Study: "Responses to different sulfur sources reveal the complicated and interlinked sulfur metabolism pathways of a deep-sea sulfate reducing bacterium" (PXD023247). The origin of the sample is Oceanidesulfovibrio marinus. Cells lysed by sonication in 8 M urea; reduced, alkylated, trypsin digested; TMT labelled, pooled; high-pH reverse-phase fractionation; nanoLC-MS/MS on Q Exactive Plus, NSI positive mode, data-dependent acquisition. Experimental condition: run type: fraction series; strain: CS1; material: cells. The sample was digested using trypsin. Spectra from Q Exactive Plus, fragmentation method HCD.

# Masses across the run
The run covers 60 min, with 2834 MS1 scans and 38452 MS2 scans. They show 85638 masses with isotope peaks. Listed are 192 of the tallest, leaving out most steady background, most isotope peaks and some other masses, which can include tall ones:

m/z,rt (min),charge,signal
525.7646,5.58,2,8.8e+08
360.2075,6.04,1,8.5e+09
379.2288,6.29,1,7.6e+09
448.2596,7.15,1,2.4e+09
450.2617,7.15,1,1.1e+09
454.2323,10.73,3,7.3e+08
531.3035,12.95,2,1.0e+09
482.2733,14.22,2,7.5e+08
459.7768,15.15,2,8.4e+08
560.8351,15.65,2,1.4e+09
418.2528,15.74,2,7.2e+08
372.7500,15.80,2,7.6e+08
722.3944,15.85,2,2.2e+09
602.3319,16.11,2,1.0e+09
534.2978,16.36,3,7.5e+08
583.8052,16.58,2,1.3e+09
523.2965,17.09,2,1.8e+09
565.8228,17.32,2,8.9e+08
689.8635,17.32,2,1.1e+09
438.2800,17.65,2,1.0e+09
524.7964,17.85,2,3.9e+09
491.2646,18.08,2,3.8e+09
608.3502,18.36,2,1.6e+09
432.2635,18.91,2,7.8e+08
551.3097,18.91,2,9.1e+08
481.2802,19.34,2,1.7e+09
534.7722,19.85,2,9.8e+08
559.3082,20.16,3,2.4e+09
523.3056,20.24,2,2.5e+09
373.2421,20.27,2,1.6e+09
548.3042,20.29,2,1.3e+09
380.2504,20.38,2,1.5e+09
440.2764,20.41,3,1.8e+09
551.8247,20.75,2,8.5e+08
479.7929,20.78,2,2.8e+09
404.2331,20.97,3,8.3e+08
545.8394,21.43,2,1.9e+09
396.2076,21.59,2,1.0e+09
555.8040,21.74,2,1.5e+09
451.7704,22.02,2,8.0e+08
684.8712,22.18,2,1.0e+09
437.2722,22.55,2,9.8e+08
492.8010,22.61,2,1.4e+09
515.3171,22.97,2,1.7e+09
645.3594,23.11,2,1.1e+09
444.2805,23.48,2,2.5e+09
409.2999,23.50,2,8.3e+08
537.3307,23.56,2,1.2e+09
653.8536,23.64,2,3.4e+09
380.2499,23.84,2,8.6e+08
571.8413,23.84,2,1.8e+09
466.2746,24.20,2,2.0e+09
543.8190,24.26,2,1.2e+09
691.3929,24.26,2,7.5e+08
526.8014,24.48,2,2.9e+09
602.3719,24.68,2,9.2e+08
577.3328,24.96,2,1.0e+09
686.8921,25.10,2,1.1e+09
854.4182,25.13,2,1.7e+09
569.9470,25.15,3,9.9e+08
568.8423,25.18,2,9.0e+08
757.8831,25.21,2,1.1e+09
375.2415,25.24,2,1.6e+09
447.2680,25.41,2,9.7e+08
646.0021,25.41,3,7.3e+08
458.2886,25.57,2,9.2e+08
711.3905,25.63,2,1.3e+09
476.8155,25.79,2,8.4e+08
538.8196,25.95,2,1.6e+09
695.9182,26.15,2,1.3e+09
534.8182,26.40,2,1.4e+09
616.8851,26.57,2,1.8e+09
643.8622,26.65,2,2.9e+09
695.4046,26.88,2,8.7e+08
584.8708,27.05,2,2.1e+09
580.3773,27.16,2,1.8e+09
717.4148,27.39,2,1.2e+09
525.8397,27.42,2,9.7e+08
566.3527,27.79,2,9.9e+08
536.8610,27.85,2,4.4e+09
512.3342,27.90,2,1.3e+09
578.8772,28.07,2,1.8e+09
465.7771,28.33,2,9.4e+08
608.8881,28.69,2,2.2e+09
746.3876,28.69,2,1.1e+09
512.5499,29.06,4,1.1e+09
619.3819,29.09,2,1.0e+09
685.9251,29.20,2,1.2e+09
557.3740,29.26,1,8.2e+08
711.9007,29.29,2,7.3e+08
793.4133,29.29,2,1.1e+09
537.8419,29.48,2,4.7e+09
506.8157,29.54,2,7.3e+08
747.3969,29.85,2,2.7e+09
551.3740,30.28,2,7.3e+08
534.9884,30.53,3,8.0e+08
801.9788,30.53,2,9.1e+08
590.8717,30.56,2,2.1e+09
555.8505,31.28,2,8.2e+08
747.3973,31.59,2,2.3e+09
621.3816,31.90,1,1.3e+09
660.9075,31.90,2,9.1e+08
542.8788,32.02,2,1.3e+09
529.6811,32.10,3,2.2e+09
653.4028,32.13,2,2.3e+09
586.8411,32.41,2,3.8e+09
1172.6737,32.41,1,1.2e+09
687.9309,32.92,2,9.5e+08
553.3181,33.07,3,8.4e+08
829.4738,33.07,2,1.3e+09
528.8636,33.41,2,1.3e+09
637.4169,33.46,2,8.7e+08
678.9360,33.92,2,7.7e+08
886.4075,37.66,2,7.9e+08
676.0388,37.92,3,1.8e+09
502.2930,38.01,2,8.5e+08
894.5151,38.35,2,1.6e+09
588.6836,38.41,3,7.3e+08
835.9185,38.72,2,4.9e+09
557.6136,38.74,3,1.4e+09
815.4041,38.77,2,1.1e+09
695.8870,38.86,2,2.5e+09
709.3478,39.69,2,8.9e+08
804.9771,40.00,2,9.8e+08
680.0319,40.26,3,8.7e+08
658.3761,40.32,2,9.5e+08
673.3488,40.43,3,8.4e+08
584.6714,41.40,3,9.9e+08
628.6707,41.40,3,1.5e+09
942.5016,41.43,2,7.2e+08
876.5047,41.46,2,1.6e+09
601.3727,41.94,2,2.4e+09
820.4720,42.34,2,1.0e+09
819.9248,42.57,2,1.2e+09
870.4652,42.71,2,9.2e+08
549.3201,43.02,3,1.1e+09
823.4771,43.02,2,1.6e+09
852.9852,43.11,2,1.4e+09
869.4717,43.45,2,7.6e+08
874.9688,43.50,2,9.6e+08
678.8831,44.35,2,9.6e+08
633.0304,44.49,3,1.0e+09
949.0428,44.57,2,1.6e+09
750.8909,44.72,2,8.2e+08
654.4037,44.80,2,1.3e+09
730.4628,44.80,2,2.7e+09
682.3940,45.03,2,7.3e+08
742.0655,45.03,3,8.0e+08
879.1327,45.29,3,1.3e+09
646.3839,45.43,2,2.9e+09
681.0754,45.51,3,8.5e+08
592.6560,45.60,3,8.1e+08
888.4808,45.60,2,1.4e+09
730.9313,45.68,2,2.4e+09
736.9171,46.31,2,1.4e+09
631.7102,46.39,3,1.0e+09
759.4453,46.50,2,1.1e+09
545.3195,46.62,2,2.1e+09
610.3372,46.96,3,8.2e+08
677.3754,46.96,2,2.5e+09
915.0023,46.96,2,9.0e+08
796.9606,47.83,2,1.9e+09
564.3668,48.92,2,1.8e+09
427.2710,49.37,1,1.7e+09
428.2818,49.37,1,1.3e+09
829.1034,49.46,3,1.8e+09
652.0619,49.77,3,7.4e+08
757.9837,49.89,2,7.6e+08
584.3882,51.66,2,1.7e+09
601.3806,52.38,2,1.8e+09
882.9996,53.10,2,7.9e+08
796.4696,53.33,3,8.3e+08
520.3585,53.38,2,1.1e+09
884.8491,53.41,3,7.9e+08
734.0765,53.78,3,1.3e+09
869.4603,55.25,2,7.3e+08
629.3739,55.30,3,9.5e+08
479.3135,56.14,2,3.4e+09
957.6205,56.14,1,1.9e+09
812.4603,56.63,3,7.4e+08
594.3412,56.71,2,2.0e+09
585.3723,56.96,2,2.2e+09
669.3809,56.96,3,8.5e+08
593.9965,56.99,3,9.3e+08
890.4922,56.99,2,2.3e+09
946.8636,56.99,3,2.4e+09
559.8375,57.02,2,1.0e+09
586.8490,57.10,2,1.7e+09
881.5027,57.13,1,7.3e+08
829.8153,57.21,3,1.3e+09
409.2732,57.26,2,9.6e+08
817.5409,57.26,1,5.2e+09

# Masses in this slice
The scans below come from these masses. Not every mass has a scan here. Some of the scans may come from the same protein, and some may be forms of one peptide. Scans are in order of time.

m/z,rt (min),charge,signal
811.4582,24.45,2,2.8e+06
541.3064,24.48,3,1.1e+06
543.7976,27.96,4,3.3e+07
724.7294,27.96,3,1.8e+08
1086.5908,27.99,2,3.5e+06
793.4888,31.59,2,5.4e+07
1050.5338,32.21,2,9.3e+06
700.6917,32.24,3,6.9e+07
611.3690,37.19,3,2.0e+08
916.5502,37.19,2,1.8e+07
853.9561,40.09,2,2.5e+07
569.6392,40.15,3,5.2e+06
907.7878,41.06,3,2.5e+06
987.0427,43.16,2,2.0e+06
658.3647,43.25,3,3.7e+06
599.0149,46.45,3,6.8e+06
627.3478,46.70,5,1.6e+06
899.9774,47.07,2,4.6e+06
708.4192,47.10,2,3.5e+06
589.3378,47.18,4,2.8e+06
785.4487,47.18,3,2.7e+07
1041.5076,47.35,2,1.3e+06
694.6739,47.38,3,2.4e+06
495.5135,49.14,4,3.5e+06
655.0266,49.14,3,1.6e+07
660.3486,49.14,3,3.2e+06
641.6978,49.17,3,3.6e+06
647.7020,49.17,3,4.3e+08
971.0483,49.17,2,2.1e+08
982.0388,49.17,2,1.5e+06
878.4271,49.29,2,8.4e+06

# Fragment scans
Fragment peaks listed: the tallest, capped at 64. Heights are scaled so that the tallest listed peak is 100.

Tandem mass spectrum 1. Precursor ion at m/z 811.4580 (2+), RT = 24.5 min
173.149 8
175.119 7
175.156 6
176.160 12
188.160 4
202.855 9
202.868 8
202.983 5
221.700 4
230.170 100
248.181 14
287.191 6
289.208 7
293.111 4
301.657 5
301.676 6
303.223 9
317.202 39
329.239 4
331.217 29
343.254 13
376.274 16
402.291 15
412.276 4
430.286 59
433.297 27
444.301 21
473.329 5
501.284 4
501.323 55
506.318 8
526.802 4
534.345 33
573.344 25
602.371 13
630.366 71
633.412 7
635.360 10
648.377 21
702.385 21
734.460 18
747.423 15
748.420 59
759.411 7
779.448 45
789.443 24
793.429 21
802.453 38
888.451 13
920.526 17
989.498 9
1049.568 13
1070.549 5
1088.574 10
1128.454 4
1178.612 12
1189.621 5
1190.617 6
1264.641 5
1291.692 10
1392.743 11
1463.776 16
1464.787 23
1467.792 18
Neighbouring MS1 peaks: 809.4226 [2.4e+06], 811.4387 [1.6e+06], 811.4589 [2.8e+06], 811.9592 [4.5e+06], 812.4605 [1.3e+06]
Sequence: (+229.16)-TLEEGQ(+0.98)TVTGK(+229.16) (99%)
From: Small ribosomal subunit protein bS1 (DQK91_03295, A0A6P1ZKT8)
Labelled peaks: y1 (376.274); y2 (433.297); y3 (534.345); y4 (633.412); y5 (734.460); y7 (920.526); y8 (1049.568); y9 (1178.612); y10 (1291.692); b1 (331.217); b2 (444.301); b3 (573.344); b4 (702.385); b5 (759.411); b6 (888.451); b7 (989.498); b8 (1088.574); b9 (1189.621); b8-18 (1070.549); a1 (303.223); prec-18^2+ (802.453); cleaved tag (230.170); b9 iso1 (1190.617)

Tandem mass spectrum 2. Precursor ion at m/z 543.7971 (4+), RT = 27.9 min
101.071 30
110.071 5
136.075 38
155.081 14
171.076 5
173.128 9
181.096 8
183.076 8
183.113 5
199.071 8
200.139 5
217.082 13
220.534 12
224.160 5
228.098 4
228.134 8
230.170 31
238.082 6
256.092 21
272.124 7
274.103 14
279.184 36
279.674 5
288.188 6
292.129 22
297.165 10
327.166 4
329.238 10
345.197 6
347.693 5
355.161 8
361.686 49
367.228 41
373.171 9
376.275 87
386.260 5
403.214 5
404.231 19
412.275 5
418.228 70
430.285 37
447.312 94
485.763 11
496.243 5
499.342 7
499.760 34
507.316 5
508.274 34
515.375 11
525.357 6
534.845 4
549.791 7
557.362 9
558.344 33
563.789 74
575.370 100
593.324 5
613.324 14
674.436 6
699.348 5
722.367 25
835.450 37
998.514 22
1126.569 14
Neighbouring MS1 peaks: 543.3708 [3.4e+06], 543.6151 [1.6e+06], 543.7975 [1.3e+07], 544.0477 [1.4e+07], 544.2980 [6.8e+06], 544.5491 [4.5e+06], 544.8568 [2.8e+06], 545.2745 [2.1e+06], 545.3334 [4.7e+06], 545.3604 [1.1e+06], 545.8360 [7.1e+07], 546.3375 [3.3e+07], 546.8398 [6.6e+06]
Sequence: (+229.16)-HPEEIYQVGDTVQAK(+229.16) (99%)
From: Small ribosomal subunit protein bS1 (DQK91_03295, A0A6P1ZKT8)
Labelled peaks: y1 (376.275); y2 (447.312); y2^2+ (224.160); y3 (575.370); y3^2+ (288.188); y4 (674.436); b1 (367.228); b3 (593.324); b3^2+ (297.165); b4 (722.367); b4^2+ (361.686); b5 (835.450); b5^2+ (418.228); b6 (998.514); b6^2+ (499.760); b7 (1126.569); b7^2+ (563.789); b8^2+ (613.324); b10^2+ (699.348); y2-17 (430.285); y3-18 (557.362); y3-17 (558.344); y3-17^2+ (279.674); internal-DT-18 (199.071); internal-QV-28 (200.139); internal-DT (217.082); internal-QV (228.134); internal-GDT-18 (256.092); internal-VGD (272.124); internal-GDT (274.103); internal-YQ (292.129); internal-VGDT (373.171); imm. Q (101.071); imm. H (110.071); imm. Y (136.075); cleaved tag (230.170)

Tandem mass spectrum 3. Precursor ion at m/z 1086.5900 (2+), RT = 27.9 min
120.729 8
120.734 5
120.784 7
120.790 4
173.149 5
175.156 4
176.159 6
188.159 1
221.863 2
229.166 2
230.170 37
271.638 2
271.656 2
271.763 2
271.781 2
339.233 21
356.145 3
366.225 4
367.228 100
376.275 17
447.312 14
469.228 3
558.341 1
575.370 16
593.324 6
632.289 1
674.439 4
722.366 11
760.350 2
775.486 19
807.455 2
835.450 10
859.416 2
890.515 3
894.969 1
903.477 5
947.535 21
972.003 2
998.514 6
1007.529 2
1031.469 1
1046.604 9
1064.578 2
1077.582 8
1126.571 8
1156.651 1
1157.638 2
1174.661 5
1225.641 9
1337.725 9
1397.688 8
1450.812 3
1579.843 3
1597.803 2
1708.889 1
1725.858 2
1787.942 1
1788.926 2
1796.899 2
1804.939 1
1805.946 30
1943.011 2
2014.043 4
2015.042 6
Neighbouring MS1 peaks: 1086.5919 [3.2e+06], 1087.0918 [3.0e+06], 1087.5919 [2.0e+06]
Same neutral mass as scan 2, in a different charge state and at about the same time. The peaks in common include that scan's b4, b5, b6, b7, y1, y2, y3 and y4.
Sequence: (+229.16)-HPEEIYQVGDTVQAK(+229.16) (99%)
From: Small ribosomal subunit protein bS1 (DQK91_03295, A0A6P1ZKT8)
Labelled peaks: y1 (376.275); y2 (447.312); y3 (575.370); y4 (674.439); y5 (775.486); y6 (890.515); y7 (947.535); y8 (1046.604); y9 (1174.661); y10 (1337.725); y11 (1450.812); y12 (1579.843); y13 (1708.889); y14 (1805.946); y14^2+ (903.477); b1 (367.228); b3 (593.324); b4 (722.366); b5 (835.450); b6 (998.514); b7 (1126.571); b8 (1225.641); b10 (1397.688); b12 (1597.803); b13 (1725.858); b14 (1796.899); y3-17 (558.341); y9-18 (1156.651); y9-17 (1157.638); y14-18 (1787.942); y14-17 (1788.926); y14-17^2+ (894.969); a1 (339.233); a5 (807.455); prec-18^2+ (1077.582); internal-PEE (356.145); internal-PEEI (469.228); internal-PEEIY (632.289); internal-PEEIYQ (760.350); cleaved tag (230.170)

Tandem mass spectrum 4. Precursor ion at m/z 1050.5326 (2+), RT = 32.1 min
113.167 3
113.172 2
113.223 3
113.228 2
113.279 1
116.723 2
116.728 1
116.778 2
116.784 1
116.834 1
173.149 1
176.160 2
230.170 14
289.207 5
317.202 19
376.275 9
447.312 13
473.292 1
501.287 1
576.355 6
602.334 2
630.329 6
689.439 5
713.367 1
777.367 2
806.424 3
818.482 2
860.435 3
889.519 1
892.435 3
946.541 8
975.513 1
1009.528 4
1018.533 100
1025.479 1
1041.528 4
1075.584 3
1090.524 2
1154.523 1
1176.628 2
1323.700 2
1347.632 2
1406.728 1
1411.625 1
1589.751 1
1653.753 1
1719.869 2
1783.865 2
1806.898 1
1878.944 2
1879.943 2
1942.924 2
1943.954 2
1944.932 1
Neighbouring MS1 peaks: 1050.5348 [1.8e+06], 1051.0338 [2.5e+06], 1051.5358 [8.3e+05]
Sequence: (+229.16)-SPSEM(+15.99)FTEGAEIEAK(+229.16) (99%)
From: Small ribosomal subunit protein bS1 (DQK91_03295, A0A6P1ZKT8)
Labelled peaks: y1 (376.275); y2 (447.312); y3 (576.355); y4 (689.439); y5 (818.482); y6 (889.519); y7 (946.541); y8 (1075.584); y9 (1176.628); y10 (1323.700); y14 (1783.865); y14^2+ (892.435); b1 (317.202); b3 (501.287); b4 (630.329); b5 (777.367); b7 (1025.479); b8 (1154.523); b11 (1411.625); b13 (1653.753); y11-64 (1406.728); y14-64 (1719.869); y14-64^2+ (860.435); b5-64 (713.367); b8-64 (1090.524); b11-64 (1347.632); b13-64 (1589.751); a1 (289.207); a3 (473.292); a4 (602.334); prec-64^2+ (1018.533); prec-18^2+ (1041.528); cleaved tag (230.170)

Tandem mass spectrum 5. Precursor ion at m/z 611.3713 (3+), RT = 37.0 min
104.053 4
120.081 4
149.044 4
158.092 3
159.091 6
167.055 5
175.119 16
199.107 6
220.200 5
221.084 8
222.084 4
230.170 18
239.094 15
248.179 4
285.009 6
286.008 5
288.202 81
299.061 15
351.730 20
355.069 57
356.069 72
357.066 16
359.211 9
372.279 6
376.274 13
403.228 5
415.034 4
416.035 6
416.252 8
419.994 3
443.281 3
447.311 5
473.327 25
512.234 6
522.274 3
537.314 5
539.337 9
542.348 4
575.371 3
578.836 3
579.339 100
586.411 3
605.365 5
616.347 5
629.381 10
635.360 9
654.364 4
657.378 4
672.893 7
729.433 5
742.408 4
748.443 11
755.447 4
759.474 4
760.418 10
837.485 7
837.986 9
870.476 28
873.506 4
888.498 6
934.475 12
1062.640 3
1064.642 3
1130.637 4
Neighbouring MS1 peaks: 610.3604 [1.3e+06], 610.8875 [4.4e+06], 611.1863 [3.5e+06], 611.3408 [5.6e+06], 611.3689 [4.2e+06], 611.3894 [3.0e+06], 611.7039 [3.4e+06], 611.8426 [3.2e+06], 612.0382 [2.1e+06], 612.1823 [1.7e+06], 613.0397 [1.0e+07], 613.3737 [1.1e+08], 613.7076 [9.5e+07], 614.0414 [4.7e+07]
Sequence: (+229.16)-K(+229.16)DELEGTLILSR (90%)
From: Small ribosomal subunit protein bS1 (DQK91_03295, A0A6P1ZKT8)
Labelled peaks: y1 (175.119); y7 (759.474); b2^2+ (351.730); b3^2+ (416.252); b5^2+ (537.314); b6 (1130.637); b7^2+ (616.347); b8^2+ (672.893); b9^2+ (729.433); y1-17 (158.092); prec-18^3+ (605.365); cleaved tag (230.170)

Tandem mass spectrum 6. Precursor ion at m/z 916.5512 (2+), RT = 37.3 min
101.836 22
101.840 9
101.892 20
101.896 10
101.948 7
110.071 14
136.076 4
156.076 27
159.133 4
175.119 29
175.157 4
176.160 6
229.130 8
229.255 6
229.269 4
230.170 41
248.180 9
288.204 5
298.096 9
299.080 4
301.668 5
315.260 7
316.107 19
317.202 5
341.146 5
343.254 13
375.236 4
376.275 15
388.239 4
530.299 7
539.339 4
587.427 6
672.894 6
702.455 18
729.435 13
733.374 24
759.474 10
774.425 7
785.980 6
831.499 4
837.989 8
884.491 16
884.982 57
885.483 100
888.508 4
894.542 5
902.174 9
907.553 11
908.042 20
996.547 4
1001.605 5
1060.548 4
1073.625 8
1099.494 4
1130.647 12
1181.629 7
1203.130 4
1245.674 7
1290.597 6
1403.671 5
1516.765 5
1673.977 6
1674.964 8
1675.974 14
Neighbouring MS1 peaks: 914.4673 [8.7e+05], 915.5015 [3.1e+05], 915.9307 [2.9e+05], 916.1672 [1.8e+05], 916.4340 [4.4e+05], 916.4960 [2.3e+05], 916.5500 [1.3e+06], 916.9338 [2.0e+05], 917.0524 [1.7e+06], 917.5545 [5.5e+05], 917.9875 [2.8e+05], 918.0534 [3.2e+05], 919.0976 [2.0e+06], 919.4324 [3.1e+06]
The same neutral mass as scan 5, at another charge and at about the same time. The peaks in common include scan 5's b6, b8^2+, b9^2+, y1 and y7.
Sequence: (+229.16)-K(+229.16)DELEGTLILSR (99%)
From: Small ribosomal subunit protein bS1 (DQK91_03295, A0A6P1ZKT8)
Labelled peaks: y1 (175.119); y3 (375.236); y7 (759.474); y8 (888.508); y9 (1001.605); y11 (1245.674); b1 (587.427); b2 (702.455); b3 (831.499); b5 (1073.625); b6 (1130.647); b8^2+ (672.894); b9^2+ (729.435); b10^2+ (785.980); prec-18^2+ (907.553); prec-17^2+ (908.042); cleaved tag (230.170)

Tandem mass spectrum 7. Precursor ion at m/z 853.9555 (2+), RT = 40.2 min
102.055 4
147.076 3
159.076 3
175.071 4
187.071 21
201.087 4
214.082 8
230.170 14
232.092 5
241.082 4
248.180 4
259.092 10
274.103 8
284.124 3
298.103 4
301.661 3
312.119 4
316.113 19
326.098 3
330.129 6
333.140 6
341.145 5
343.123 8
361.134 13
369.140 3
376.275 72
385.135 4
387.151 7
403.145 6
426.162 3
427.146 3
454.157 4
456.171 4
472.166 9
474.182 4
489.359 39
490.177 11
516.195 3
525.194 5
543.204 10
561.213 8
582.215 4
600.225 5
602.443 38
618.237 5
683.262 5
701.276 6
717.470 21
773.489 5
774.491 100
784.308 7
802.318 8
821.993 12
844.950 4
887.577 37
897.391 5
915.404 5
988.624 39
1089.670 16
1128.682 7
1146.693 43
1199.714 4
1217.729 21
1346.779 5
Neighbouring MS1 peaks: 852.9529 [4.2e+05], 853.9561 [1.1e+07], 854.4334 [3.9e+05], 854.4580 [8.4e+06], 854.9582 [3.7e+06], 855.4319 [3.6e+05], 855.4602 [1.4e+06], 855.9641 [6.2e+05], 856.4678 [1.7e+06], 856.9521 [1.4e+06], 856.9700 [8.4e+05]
Sequence: SSGEEAGTTLGDLLK(+229.16) (99%)
From: Small ribosomal subunit protein bS1 (DQK91_03295, A0A6P1ZKT8)
Labelled peaks: y1 (376.275); y2 (489.359); y3 (602.443); y4 (717.470); y5 (774.491); y6 (887.577); y7 (988.624); y8 (1089.670); y9 (1146.693); y10 (1217.729); y11 (1346.779); b2 (175.071); b3 (232.092); b4 (361.134); b5 (490.177); b6 (561.213); b7 (618.237); y9-18 (1128.682); y10-18 (1199.714); b3-18 (214.082); b4-18 (343.123); b5-18 (472.166); b6-18 (543.204); b7-18 (600.225); b8-18 (701.276); b9-18 (802.318); b10-18 (915.404); a2 (147.076); a4 (333.140); prec-18^2+ (844.950); internal-GT (159.076); internal-GE (187.071); internal-EA (201.087); internal-EE-18 (241.082); internal-EE (259.092); internal-SGE (274.103); internal-GEE-18 (298.103); internal-EEA-18 (312.119); internal-GEE (316.113); internal-EEA (330.129); internal-GEEA (387.151); internal-SGEE (403.145); imm. E (102.055); cleaved tag (230.170)

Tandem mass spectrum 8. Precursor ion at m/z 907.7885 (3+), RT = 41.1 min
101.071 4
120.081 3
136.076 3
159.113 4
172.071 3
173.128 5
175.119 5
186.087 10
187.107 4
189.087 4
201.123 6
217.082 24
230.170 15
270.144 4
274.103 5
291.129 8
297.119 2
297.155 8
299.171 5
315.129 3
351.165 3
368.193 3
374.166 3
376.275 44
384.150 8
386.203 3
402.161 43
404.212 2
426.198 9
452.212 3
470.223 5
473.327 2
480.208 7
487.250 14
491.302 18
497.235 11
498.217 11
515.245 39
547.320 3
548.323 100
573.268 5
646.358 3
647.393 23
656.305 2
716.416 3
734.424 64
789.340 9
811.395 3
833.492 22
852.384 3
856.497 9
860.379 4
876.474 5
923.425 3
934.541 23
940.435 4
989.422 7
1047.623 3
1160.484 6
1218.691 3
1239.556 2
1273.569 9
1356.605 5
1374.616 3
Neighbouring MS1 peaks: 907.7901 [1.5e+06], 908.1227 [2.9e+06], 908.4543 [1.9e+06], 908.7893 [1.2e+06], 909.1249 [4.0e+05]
Sequence: SEGQIPAQEFTDAEGNLTVSVGDK(+229.16) (99%)
From: Small ribosomal subunit protein bS1 (DQK91_03295, A0A6P1ZKT8)
Labelled peaks: y1 (376.275); y2 (491.302); y3 (548.323); y4 (647.393); y5 (734.424); y6 (833.492); y7 (934.541); y8 (1047.623); y10 (1218.691); b2 (217.082); b3 (274.103); b4 (402.161); b5 (515.245); b8 (811.395); b9 (940.435); b13 (1374.616); y5-18 (716.416); b4-18 (384.150); b5-18 (497.235); b5-17 (498.217); b13-18 (1356.605); a2 (189.087); a4 (374.166); a5 (487.250); internal-VS-28 (159.113); internal-GN (172.071); internal-TV-28 (173.128); internal-GQ (186.087); internal-VS (187.107); internal-TV (201.123); internal-EGQ-18 (297.119); internal-PAQ (297.155); internal-GQI (299.171); internal-EGQ (315.129); internal-GNLT (386.203); internal-PAQE (426.198); internal-PAQEF (573.268); imm. Q (101.071); imm. F (120.081); cleaved tag (230.170)

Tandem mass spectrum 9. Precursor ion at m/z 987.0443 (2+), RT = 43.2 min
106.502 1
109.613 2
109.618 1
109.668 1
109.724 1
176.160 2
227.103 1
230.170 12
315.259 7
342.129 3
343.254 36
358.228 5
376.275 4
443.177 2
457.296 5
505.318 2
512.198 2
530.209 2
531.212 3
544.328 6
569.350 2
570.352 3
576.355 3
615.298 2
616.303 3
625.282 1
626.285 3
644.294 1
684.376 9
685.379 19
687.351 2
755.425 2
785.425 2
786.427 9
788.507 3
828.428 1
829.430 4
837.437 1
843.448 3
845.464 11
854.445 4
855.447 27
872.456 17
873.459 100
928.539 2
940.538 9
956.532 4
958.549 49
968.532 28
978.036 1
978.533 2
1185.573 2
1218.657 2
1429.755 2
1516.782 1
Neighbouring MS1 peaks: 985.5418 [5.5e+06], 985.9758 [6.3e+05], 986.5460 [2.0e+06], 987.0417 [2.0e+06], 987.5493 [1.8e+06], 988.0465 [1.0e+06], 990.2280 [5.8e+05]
Sequence: (+229.16)-QVSPNPW(+31.99)DLVAEK(+229.16) (40%); something unlisted (60%)
From: Small ribosomal subunit protein bS1 (DQK91_03295, A0A6P1ZKT8), if the peptide is right
Labelled peaks: y1 (376.275); y2 (505.318); y3 (576.355); y5 (788.507); y8 (1218.657); y10 (1429.755); y11 (1516.782); b1 (358.228); b2 (457.296); b3 (544.328); b5 (755.425); b8 (1185.573); prec-18^2+ (978.036); prec-17^2+ (978.533); cleaved tag (230.170)

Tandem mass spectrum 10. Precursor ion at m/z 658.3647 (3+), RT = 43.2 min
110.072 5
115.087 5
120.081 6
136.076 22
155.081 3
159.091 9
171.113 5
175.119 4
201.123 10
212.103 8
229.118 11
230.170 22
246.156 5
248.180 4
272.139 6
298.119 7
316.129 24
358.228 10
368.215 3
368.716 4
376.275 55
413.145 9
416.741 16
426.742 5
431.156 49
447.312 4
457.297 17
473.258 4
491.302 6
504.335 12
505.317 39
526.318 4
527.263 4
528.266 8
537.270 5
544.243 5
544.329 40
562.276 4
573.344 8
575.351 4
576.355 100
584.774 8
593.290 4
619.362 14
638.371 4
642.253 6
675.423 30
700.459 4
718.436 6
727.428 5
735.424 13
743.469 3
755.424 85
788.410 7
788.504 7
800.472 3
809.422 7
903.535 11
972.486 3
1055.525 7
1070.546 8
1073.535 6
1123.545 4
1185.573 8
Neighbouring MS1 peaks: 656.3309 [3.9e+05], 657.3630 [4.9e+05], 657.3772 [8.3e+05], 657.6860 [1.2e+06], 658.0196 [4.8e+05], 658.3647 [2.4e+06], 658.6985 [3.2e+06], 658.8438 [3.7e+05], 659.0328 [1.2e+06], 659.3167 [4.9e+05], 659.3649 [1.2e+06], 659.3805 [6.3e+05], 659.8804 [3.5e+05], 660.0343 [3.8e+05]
Sequence: (+229.16)-QVSPNPW(+31.99)DLVAEK(+229.16) (90%)
From: Small ribosomal subunit protein bS1 (DQK91_03295, A0A6P1ZKT8)
Labelled peaks: y1 (376.275); y2 (505.317); y3 (576.355); y4 (675.423); y5 (788.504); y6 (903.535); b1 (358.228); b2 (457.297); b3 (544.329); b5 (755.424); b7 (1070.546); b8 (1185.573); b3-18 (526.318); a5 (727.428); internal-VA (171.113); internal-DL-28 (201.123); internal-PN (212.103); internal-DL (229.118); internal-PW(+31.99) (316.129); internal-PW(+31.99)D (431.156); internal-PW(+31.99)DL (544.243); internal-PNPW(+31.99)D (642.253); imm. W (159.091); cleaved tag (230.170)

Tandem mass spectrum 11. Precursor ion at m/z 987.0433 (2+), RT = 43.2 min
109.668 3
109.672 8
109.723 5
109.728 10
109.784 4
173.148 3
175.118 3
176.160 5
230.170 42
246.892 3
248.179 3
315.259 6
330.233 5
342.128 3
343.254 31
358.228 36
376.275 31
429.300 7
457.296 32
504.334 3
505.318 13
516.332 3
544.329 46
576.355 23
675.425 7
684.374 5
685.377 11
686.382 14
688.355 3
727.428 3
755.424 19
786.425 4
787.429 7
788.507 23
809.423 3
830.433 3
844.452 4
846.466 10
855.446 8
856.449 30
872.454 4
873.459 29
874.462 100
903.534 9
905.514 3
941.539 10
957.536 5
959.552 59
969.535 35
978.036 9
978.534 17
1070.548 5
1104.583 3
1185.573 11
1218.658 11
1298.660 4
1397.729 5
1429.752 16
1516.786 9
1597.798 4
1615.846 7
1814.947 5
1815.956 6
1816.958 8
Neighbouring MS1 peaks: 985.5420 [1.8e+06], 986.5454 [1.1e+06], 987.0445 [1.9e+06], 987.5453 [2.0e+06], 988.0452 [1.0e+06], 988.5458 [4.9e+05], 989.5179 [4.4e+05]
Same neutral mass as scan 10, at another charge and at about the same time. The peaks in common include scan 10's b7, b8, y1, y2, y3, y4, y5 and y6.
Sequence: (+229.16)-QVSPNPW(+31.99)DLVAEK(+229.16) (90%)
From: Small ribosomal subunit protein bS1 (DQK91_03295, A0A6P1ZKT8)
Labelled peaks: y1 (376.275); y2 (505.318); y3 (576.355); y4 (675.425); y5 (788.507); y6 (903.534); y8 (1218.658); y10 (1429.752); y11 (1516.786); y12 (1615.846); b1 (358.228); b2 (457.296); b3 (544.329); b5 (755.424); b7 (1070.548); b8 (1185.573); b9 (1298.660); b10 (1397.729); b12 (1597.798); y7-17 (1104.583); a1 (330.233); a2 (429.300); a3 (516.332); a5 (727.428); prec-18^2+ (978.036); prec-17^2+ (978.534); cleaved tag (230.170)

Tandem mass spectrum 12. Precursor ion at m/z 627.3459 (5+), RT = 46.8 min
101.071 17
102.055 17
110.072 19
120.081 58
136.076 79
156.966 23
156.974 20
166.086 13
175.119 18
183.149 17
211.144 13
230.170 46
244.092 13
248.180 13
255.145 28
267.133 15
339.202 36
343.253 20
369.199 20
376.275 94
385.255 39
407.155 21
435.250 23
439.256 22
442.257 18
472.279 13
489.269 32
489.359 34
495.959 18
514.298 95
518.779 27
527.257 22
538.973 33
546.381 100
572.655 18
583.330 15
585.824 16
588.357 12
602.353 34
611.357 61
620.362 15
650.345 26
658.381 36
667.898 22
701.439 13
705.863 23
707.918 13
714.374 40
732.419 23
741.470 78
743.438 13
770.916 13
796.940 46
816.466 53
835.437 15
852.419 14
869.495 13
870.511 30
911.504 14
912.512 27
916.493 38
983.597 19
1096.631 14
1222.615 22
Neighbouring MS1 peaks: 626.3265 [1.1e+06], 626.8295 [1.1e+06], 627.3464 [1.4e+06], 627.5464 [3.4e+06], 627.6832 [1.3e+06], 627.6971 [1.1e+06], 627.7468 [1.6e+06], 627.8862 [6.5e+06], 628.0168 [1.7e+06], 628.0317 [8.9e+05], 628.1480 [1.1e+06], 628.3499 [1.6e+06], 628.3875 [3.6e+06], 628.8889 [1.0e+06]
Sequence: (+229.16)-MQLFDK(+229.16)LEEIQEK(+229.16)DDTIHGR (99%)
From: Small ribosomal subunit protein bS1 (DQK91_03295, A0A6P1ZKT8)
Labelled peaks: y1 (175.119); y3 (369.199); y5 (583.330); y8^2+ (585.824); y9^2+ (650.345); y10^2+ (714.374); y11^2+ (770.916); y12^2+ (835.437); b2 (489.269); b3 (602.353); b6^2+ (611.357); b7^2+ (667.898); b8^2+ (732.419); b9^2+ (796.940); y10-17^2+ (705.863); internal-FDK(+229.16) (620.362); imm. Q (101.071); imm. E (102.055); imm. H (110.072); imm. F (120.081); cleaved tag (230.170)
Probable co-eluting peptide: (+229.16)-LGIIDELPR (2+), giving y3 (385.255); y4 (514.298); b5 (741.470); b6 (870.511); y8 (912.512); b7 (983.597)

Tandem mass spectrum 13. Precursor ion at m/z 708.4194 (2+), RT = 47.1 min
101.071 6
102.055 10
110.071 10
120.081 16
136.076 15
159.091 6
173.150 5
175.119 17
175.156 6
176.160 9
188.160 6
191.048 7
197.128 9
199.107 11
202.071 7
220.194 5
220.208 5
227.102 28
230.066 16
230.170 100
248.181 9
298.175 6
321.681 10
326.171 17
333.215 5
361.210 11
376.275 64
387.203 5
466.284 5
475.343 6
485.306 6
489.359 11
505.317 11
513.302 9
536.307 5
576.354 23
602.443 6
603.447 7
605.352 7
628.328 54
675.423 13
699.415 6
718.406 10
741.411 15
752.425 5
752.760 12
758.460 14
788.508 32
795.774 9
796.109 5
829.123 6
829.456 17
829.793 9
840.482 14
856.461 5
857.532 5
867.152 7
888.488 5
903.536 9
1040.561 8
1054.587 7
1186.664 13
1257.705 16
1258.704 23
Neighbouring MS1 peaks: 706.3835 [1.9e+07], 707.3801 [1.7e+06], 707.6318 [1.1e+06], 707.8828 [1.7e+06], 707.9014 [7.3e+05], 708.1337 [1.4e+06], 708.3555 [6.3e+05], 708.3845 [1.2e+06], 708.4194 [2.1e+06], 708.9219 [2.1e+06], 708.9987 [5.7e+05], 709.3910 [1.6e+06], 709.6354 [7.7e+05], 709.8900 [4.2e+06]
Against scan 11, the neutral mass is about 557.25 Da lighter. Recurring here: that scan's y1, y2, y3, y4, y5 and y6. Shifted by that mass: that scan's b7 to 513.302 (b2 here), b8 to 628.328 (b3 here), b9 to 741.411 (b4 here), b10 to 840.482 (b5 here), b12 to 1040.561 (b7 here).
Sequence: (+229.16)-PWDLVAEK(+229.16) (99%)
From: Small ribosomal subunit protein bS1 (DQK91_03295, A0A6P1ZKT8)
Labelled peaks: y1 (376.275); y2 (505.317); y3 (576.354); y4 (675.423); y5 (788.508); y6 (903.536); b2 (513.302); b3 (628.328); b4 (741.411); b5 (840.482); b7 (1040.561); y7-18^2+ (536.307); a2 (485.306); prec-18^2+ (699.415); imm. E (102.055); imm. W (159.091); cleaved tag (230.170)

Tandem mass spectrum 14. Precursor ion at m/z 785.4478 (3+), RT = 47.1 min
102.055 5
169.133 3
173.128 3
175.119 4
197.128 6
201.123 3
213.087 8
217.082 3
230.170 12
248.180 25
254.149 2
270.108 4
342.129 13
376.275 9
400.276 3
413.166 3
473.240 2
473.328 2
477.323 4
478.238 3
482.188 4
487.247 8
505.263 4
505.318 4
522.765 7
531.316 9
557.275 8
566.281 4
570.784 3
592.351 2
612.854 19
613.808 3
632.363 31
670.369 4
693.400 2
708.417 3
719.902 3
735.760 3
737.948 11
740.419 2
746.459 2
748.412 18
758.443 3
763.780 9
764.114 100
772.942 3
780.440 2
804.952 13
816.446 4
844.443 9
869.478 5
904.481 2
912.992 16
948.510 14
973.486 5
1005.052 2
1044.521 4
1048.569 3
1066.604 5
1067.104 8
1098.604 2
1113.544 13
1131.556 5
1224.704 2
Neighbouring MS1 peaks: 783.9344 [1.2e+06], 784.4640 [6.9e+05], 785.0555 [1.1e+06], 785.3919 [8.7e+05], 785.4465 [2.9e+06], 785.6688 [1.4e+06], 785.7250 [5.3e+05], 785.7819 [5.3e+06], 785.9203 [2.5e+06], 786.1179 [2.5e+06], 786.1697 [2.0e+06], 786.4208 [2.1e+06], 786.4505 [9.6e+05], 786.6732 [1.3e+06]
Sequence: (+229.16)-M(+15.99)QLFDK(+229.16)LEEIQEK(+229.16) (90%)
From: Small ribosomal subunit protein bS1 (DQK91_03295, A0A6P1ZKT8)
Labelled peaks: y1 (376.275); y2 (505.318); y4 (746.459); y8^2+ (737.948); b2 (505.263); b8^2+ (740.419); b2-18 (487.247); b5-64 (816.446); prec-64^3+ (764.114); imm. E (102.055); cleaved tag (230.170)

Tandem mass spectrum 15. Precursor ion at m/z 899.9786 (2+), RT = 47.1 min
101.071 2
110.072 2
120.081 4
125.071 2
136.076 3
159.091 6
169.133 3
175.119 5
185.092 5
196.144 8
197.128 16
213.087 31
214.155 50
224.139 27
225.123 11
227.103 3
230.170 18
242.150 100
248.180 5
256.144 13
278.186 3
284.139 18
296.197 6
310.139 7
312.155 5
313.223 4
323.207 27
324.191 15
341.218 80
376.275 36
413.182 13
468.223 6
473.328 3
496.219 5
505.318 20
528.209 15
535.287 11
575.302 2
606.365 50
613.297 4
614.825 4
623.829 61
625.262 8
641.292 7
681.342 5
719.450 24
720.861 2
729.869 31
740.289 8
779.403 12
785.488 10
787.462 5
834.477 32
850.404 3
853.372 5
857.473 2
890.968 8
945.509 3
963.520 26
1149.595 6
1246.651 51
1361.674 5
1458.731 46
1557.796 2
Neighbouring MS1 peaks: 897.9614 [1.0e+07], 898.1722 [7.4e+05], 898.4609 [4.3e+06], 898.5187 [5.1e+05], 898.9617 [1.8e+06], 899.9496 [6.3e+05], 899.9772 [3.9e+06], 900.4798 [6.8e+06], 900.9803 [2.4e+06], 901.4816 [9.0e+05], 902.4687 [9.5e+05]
Sequence: QLVPDPWEDITEK(+229.16) (99%)
From: Small ribosomal subunit protein bS1 (DQK91_03295, A0A6P1ZKT8)
Labelled peaks: y1 (376.275); y2 (505.318); y3 (606.365); y4 (719.450); y5 (834.477); y6 (963.520); y7 (1149.595); y7^2+ (575.302); y8 (1246.651); y8^2+ (623.829); y9 (1361.674); y9^2+ (681.342); y10 (1458.731); y10^2+ (729.869); y11 (1557.796); y11^2+ (779.403); b2 (242.150); b3 (341.218); y6-18 (945.509); y8-18^2+ (614.825); y10-18^2+ (720.861); b2-18 (224.139); b2-17 (225.123); b3-18 (323.207); b3-17 (324.191); b5-18 (535.287); a1 (101.071); a2 (214.155); a3 (313.223); prec-18^2+ (890.968); internal-VP-28 (169.133); internal-PD-28 (185.092); internal-VP (197.128); internal-PD (213.087); internal-PW-28 (256.144); internal-PW (284.139); internal-PDP (310.139); internal-VPD (312.155); internal-PWE (413.182); internal-PDPW (496.219); internal-DPWE (528.209); internal-PDPWE (625.262); internal-PWEDI (641.292); internal-PDPWED (740.289); imm. W (159.091); cleaved tag (230.170)

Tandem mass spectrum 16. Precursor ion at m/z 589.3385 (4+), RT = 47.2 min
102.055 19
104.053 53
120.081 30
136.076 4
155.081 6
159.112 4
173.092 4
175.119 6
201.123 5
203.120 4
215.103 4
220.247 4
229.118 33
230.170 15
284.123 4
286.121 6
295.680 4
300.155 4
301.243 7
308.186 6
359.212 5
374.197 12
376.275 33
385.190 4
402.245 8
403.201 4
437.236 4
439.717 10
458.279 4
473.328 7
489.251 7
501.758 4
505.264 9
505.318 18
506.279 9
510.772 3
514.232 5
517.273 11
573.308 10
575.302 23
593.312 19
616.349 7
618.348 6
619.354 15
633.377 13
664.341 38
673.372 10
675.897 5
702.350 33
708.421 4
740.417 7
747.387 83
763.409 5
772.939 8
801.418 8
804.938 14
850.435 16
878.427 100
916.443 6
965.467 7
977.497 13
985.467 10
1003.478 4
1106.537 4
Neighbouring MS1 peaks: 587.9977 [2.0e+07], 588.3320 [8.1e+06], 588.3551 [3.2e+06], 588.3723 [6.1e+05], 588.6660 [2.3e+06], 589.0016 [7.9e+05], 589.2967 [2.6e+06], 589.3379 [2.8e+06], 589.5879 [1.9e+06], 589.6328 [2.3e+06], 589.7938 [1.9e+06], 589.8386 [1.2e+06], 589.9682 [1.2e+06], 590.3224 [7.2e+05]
Same neutral mass as scan 14, at another charge and at about the same time. The peaks in common include that scan's b2, b8^2+, y1 and y2.
Sequence: (+229.16)-M(+15.99)QLFDK(+229.16)LEEIQEK(+229.16) (99%)
From: Small ribosomal subunit protein bS1 (DQK91_03295, A0A6P1ZKT8)
Labelled peaks: y1 (376.275); y2 (505.318); y3 (633.377); b2 (505.264); b3 (618.348); b6^2+ (619.354); b7^2+ (675.897); b8^2+ (740.417); b9^2+ (804.938); y3-17 (616.349); y3-18^2+ (308.186); imm. E (102.055); imm. M (104.053); imm. F (120.081); cleaved tag (230.170)

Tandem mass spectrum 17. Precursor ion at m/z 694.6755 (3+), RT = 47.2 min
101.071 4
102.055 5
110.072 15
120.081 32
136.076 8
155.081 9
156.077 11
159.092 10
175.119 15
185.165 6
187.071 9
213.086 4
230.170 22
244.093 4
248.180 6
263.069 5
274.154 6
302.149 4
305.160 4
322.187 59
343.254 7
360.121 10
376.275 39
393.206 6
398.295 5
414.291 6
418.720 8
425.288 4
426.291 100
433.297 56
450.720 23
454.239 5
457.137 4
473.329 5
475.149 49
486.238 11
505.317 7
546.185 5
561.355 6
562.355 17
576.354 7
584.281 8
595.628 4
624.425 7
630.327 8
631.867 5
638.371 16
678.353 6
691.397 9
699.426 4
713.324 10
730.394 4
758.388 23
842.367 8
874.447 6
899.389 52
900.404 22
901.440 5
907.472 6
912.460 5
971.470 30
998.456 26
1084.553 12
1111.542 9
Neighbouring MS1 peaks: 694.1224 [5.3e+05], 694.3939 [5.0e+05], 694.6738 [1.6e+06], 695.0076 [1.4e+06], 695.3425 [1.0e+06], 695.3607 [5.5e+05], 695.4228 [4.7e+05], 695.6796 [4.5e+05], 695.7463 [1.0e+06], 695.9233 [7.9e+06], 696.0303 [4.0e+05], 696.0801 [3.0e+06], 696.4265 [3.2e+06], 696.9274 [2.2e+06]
Sequence: (+229.16)-PVPDM(+15.99)DALVGEEFDFR (99%)
From: Small ribosomal subunit protein bS1 (DQK91_03295, A0A6P1ZKT8)
Labelled peaks: y1 (175.119); y2 (322.187); y4 (584.281); y5 (713.324); y6 (842.367); y7 (899.389); y8 (998.456); y9 (1111.542); b2 (426.291); b4 (638.371); b7 (971.470); b8 (1084.553); y2-17 (305.160); b7-64 (907.472); a2 (398.295); internal-DA (187.071); internal-PD (213.086); internal-DM(+15.99) (263.069); internal-PDM(+15.99) (360.121); internal-PDM(+15.99)D (475.149); internal-PDM(+15.99)DA (546.185); imm. E (102.055); imm. F (120.081); cleaved tag (230.170)

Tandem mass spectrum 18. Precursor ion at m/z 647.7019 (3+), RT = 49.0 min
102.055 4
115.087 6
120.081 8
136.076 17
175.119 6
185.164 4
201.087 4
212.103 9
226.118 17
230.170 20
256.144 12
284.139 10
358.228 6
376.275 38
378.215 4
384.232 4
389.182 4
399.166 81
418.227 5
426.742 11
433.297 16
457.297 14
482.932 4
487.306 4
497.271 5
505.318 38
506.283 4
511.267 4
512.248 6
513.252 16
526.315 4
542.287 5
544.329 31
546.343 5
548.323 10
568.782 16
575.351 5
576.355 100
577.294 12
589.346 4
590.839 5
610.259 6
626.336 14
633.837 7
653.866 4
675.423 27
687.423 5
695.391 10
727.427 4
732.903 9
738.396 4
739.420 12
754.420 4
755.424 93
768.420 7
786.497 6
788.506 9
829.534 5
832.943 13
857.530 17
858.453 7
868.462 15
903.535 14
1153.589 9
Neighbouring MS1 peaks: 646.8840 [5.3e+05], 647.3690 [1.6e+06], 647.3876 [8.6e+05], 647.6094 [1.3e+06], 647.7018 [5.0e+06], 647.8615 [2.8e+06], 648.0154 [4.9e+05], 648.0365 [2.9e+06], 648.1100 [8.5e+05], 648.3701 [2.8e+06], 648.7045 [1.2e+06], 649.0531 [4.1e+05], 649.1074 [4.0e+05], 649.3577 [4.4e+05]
Relative to scan 11, the neutral mass is about 31.99 Da lighter. Shared peaks include scan 11's b3, b5, y1, y2, y3, y4, y5 and y6. Shifted by that mass: scan 11's b8 to 1153.589.
Sequence: (+229.16)-QVSPNPWDLVAEK(+229.16) (99%)
From: Small ribosomal subunit protein bS1 (DQK91_03295, A0A6P1ZKT8)
Labelled peaks: y1 (376.275); y2 (505.318); y3 (576.355); y4 (675.423); y5 (788.506); y6 (903.535); b1 (358.228); b2 (457.297); b3 (544.329); b5 (755.424); b8 (1153.589); y2-18 (487.306); b3-18 (526.315); b5-17 (738.396); a5 (727.427); internal-AE (201.087); internal-PN (212.103); internal-PW-28 (256.144); internal-PW (284.139); internal-PWD (399.166); internal-PWDL (512.248); internal-PNPWD (610.259); imm. E (102.055); cleaved tag (230.170)

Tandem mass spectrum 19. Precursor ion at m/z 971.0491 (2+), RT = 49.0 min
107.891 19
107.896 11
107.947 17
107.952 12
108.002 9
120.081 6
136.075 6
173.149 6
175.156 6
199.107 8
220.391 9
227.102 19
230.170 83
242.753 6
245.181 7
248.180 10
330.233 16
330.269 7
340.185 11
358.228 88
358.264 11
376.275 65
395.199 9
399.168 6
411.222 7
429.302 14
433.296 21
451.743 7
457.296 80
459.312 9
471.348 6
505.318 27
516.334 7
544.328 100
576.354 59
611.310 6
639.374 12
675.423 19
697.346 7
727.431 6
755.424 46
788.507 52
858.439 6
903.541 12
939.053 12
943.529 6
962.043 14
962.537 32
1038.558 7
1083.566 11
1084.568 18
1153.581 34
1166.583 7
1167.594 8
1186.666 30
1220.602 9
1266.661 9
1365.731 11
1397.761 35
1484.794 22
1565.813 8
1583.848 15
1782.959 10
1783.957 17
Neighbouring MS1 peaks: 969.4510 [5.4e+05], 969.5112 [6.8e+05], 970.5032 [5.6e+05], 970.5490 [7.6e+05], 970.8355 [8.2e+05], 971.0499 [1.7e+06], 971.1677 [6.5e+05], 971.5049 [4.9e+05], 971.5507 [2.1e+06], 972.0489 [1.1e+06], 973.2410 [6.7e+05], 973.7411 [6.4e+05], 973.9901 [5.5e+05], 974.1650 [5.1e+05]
The same neutral mass as scan 18, at another charge and at about the same time. Recurring here: scan 18's b5, b8, y1, y2, y3, y4, y5 and y6.
Sequence: (+229.16)-QVSPNPWDLVAEK(+229.16) (99%)
From: Small ribosomal subunit protein bS1 (DQK91_03295, A0A6P1ZKT8)
Labelled peaks: y1 (376.275); y2 (505.318); y3 (576.354); y4 (675.423); y5 (788.507); y6 (903.541); y8 (1186.666); y10 (1397.761); y11 (1484.794); y12 (1583.848); b1 (358.228); b2 (457.296); b3 (544.328); b5 (755.424); b7 (1038.558); b8 (1153.581); b9 (1266.661); b10 (1365.731); b12 (1565.813); y1-18 (358.264); a1 (330.233); a2 (429.302); a3 (516.334); a5 (727.431); prec-18^2+ (962.043); prec-17^2+ (962.537); internal-PWD (399.168); cleaved tag (230.170)

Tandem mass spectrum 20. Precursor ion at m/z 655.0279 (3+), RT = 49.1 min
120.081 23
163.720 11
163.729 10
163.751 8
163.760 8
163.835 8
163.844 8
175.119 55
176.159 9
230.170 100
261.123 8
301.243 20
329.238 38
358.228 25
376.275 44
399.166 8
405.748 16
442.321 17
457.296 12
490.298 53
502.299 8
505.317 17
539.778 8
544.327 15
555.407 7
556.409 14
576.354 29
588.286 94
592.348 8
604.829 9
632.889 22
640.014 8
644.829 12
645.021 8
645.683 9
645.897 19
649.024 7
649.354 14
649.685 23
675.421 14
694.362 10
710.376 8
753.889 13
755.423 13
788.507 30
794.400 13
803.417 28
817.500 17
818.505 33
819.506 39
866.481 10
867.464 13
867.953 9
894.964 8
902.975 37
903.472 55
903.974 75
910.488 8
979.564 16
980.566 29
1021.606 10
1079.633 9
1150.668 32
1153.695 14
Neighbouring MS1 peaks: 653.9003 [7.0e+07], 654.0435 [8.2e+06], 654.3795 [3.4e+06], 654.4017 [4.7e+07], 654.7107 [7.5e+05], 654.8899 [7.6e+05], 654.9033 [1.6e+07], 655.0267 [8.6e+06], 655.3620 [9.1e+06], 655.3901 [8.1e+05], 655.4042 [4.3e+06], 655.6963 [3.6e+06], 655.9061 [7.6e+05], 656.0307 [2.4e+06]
Compared with scan 18, the neutral mass is about 21.98 Da heavier. Recurring here: scan 18's b2, b3, b5, y1, y2, y3, y4 and y5.
Sequence: (+229.16)-QVSPNPWDLVAEK(+229.16) with a sodium ion in place of a proton (+21.982 Da) (unlocalised) (90%)
From: Small ribosomal subunit protein bS1 (DQK91_03295, A0A6P1ZKT8)
Labelled peaks: y1 (376.275); y2 (505.317); y3 (576.354); y4 (675.421); y5 (788.507); y8^2+ (604.829); y10^2+ (710.376); y11^2+ (753.889); y12^2+ (803.417); b1 (358.228); b2 (457.296); b3 (544.327); b5 (755.423); prec-18^3+ (649.024); prec-17^3+ (649.354); cleaved tag (230.170); prec-17^3+ iso1 (649.685)

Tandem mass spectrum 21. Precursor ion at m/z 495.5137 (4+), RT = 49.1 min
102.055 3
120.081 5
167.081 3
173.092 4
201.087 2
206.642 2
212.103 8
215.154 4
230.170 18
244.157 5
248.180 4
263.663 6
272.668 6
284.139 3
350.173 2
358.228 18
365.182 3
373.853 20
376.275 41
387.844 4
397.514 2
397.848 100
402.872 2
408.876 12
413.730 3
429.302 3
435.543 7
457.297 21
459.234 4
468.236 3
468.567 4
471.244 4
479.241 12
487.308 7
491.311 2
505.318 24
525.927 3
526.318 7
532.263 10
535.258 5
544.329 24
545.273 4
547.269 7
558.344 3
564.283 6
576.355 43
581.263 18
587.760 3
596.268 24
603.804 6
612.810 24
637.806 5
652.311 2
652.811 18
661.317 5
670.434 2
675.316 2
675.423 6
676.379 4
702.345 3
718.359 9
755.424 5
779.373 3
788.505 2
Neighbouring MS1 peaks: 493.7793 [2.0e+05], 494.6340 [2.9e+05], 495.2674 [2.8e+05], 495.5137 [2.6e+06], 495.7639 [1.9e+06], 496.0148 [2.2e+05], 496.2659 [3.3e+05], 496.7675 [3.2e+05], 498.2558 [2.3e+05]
Compared with scan 18, the neutral mass is about 37.94 Da heavier. Shared peaks include that scan's b2, b3, b5, y1, y2, y3, y4 and y5.
Sequence: (+229.16)-QVSPNPWDLVAEK(+229.16) with a calcium ion in place of two protons (+37.947 Da) (unlocalised) (90%)
From: Small ribosomal subunit protein bS1 (DQK91_03295, A0A6P1ZKT8)
Labelled peaks: y1 (376.275); y2 (505.318); y3 (576.355); y4 (675.423); y5 (788.505); y6^2+ (471.244); y7^2+ (564.283); y8^2+ (612.810); y10^2+ (718.359); b1 (358.228); b2 (457.297); b3 (544.329); b5 (755.424); y2-18 (487.308); y2-18^2+ (244.157); y3-18 (558.344); y8-18^2+ (603.804); y9-17^2+ (661.317); b3-18 (526.318); a2 (429.302); internal-AE-28 (173.092); internal-AE (201.087); internal-PN (212.103); internal-PW (284.139); imm. E (102.055); cleaved tag (230.170)

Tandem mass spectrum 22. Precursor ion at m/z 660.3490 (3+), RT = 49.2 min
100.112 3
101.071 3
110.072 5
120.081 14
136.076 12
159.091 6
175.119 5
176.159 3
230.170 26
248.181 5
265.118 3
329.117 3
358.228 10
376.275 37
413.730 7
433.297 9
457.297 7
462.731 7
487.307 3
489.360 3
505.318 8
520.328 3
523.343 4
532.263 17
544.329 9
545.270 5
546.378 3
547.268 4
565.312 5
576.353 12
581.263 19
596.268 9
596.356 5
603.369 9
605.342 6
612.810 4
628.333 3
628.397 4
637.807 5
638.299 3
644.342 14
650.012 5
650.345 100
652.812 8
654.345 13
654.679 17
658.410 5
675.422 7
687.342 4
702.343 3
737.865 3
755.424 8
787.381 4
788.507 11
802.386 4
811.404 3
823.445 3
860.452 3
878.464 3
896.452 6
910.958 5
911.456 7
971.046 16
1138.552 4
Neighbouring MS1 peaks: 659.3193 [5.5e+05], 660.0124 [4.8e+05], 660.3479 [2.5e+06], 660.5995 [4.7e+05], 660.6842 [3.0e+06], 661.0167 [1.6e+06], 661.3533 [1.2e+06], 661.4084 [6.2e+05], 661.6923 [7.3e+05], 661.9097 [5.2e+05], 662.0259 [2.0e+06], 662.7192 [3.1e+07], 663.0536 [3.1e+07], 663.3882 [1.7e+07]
The same neutral mass as scan 21, at another charge and at about the same time. Shared peaks include scan 21's b3, b5, y1, y2, y3, y4, y5 and y8^2+.
Sequence: (+229.16)-QVSPNPWDLVAEK(+229.16) + a calcium ion in place of two protons (+37.947 Da) (site open) (90%)
From: Small ribosomal subunit protein bS1 (DQK91_03295, A0A6P1ZKT8)
Labelled peaks: y1 (376.275); y2 (505.318); y3 (576.353); y4 (675.422); y5 (788.507); y8^2+ (612.810); y12^2+ (811.404); b1 (358.228); b2 (457.297); b3 (544.329); b5 (755.424); y2-18 (487.307); y6-17^2+ (462.731); prec-18^3+ (654.345); prec-17^3+ (654.679); imm. Q (101.071); imm. W (159.091); cleaved tag (230.170)

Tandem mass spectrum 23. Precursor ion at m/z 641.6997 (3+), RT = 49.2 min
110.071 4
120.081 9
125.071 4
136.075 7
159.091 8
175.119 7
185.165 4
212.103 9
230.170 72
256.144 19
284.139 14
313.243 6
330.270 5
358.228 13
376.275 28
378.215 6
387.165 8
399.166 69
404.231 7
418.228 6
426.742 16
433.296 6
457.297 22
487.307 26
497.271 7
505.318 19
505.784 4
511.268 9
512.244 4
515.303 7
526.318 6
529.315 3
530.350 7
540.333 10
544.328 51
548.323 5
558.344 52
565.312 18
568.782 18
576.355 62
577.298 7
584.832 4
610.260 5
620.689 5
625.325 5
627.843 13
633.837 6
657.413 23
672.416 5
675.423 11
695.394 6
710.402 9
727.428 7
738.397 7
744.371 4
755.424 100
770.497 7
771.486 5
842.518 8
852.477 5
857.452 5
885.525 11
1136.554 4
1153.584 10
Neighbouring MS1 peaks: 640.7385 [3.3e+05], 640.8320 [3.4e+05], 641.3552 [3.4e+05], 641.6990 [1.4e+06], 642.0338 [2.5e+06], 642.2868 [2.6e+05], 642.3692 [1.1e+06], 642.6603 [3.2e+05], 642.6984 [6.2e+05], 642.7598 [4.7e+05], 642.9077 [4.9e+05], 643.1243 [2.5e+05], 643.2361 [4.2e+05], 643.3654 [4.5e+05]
Sequence: no reliable match

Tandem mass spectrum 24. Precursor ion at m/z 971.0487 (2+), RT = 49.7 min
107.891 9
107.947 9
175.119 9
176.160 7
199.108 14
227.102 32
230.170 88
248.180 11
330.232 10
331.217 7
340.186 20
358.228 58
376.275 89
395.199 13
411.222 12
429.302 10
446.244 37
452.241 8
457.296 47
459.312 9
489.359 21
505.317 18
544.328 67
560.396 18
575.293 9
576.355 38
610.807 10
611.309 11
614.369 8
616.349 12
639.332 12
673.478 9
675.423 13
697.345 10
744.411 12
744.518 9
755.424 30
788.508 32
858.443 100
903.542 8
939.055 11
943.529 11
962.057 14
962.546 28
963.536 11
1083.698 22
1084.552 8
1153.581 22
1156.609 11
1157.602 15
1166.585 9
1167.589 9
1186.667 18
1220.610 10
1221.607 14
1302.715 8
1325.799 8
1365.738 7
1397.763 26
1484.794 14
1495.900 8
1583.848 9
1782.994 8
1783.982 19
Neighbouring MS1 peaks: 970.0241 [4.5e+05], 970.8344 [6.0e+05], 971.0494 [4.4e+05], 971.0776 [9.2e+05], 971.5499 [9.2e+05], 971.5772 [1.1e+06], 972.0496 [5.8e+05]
Same precursor as scan 19. Shared peaks include scan 19's y3, y4, y5, y6, y8, y10, y11 and y12.
Sequence: (+229.16)-QVSPNPWDLVAEK(+229.16) (99%)
From: Small ribosomal subunit protein bS1 (DQK91_03295, A0A6P1ZKT8)
Labelled peaks: y1 (376.275); y2 (505.317); y3 (576.355); y4 (675.423); y5 (788.508); y6 (903.542); y8 (1186.667); y10 (1397.763); y11 (1484.794); y12 (1583.848); b1 (358.228); b2 (457.296); b3 (544.328); b5 (755.424); b8 (1153.581); b10 (1365.738); a1 (330.232); a2 (429.302); cleaved tag (230.170)

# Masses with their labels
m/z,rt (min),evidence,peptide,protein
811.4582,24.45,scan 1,(+229.16)-TLEEGQ(+0.98)TVTGK(+229.16),Small ribosomal subunit protein bS1 (A0A6P1ZKT8)
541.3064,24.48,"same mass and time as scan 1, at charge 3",(+229.16)-TLEEGQ(+0.98)TVTGK(+229.16),Small ribosomal subunit protein bS1 (A0A6P1ZKT8)
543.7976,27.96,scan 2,(+229.16)-HPEEIYQVGDTVQAK(+229.16),Small ribosomal subunit protein bS1 (A0A6P1ZKT8)
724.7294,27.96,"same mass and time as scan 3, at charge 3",(+229.16)-HPEEIYQVGDTVQAK(+229.16),Small ribosomal subunit protein bS1 (A0A6P1ZKT8)
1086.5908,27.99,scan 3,(+229.16)-HPEEIYQVGDTVQAK(+229.16),Small ribosomal subunit protein bS1 (A0A6P1ZKT8)
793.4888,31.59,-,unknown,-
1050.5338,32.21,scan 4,(+229.16)-SPSEM(+15.99)FTEGAEIEAK(+229.16),Small ribosomal subunit protein bS1 (A0A6P1ZKT8)
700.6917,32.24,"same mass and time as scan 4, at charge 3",(+229.16)-SPSEM(+15.99)FTEGAEIEAK(+229.16),Small ribosomal subunit protein bS1 (A0A6P1ZKT8)
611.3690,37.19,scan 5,(+229.16)-K(+229.16)DELEGTLILSR,Small ribosomal subunit protein bS1 (A0A6P1ZKT8)
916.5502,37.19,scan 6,(+229.16)-K(+229.16)DELEGTLILSR,Small ribosomal subunit protein bS1 (A0A6P1ZKT8)
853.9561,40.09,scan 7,SSGEEAGTTLGDLLK(+229.16),Small ribosomal subunit protein bS1 (A0A6P1ZKT8)
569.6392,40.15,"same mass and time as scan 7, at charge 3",SSGEEAGTTLGDLLK(+229.16),Small ribosomal subunit protein bS1 (A0A6P1ZKT8)
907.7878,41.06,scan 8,SEGQIPAQEFTDAEGNLTVSVGDK(+229.16),Small ribosomal subunit protein bS1 (A0A6P1ZKT8)
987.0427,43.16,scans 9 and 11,(+229.16)-QVSPNPW(+31.99)DLVAEK(+229.16),Small ribosomal subunit protein bS1 (A0A6P1ZKT8)
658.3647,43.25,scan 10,(+229.16)-QVSPNPW(+31.99)DLVAEK(+229.16),Small ribosomal subunit protein bS1 (A0A6P1ZKT8)
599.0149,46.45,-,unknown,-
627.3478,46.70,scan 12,(+229.16)-MQLFDK(+229.16)LEEIQEK(+229.16)DDTIHGR,Small ribosomal subunit protein bS1 (A0A6P1ZKT8)
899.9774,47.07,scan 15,QLVPDPWEDITEK(+229.16),Small ribosomal subunit protein bS1 (A0A6P1ZKT8)
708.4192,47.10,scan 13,(+229.16)-PWDLVAEK(+229.16),Small ribosomal subunit protein bS1 (A0A6P1ZKT8)
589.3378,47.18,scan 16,(+229.16)-M(+15.99)QLFDK(+229.16)LEEIQEK(+229.16),Small ribosomal subunit protein bS1 (A0A6P1ZKT8)
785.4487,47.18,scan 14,(+229.16)-M(+15.99)QLFDK(+229.16)LEEIQEK(+229.16),Small ribosomal subunit protein bS1 (A0A6P1ZKT8)
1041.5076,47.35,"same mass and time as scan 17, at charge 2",(+229.16)-PVPDM(+15.99)DALVGEEFDFR,Small ribosomal subunit protein bS1 (A0A6P1ZKT8)
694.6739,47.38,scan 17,(+229.16)-PVPDM(+15.99)DALVGEEFDFR,Small ribosomal subunit protein bS1 (A0A6P1ZKT8)
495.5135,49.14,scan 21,"(+229.16)-QVSPNPWDLVAEK(+229.16) and a calcium ion in place of two protons (+37.947 Da), position not fixed by the fragments",Small ribosomal subunit protein bS1 (A0A6P1ZKT8)
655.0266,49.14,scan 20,"(+229.16)-QVSPNPWDLVAEK(+229.16) plus a sodium ion in place of a proton (+21.982 Da), site not determined",Small ribosomal subunit protein bS1 (A0A6P1ZKT8)
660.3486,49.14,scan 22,(+229.16)-QVSPNPWDLVAEK(+229.16) with a calcium ion in place of two protons (+37.947 Da) (unlocalised),Small ribosomal subunit protein bS1 (A0A6P1ZKT8)
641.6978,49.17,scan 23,unknown,-
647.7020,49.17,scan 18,(+229.16)-QVSPNPWDLVAEK(+229.16),Small ribosomal subunit protein bS1 (A0A6P1ZKT8)
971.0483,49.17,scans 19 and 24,(+229.16)-QVSPNPWDLVAEK(+229.16),Small ribosomal subunit protein bS1 (A0A6P1ZKT8)
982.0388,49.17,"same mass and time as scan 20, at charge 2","(+229.16)-QVSPNPWDLVAEK(+229.16), carrying a sodium ion in place of a proton (+21.982 Da) at an undetermined site",Small ribosomal subunit protein bS1 (A0A6P1ZKT8)
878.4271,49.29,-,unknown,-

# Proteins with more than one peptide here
- Scans 1, 2, 3, 4, 5, 6, 7, 8, 10, 11, 12, 13, 14, 15, 16, 17, 18, 19, 20, 21, 22 and 24: 12 peptides of Small ribosomal subunit protein bS1 (DQK91_03295, A0A6P1ZKT8). These scans cover residues 60-83, 91-102, 108-127, 156-171, 204-214, 277-289, 364-376, 420-434, 506-520 and 552-566 of its 575 residues. Scan 9 may belong here too.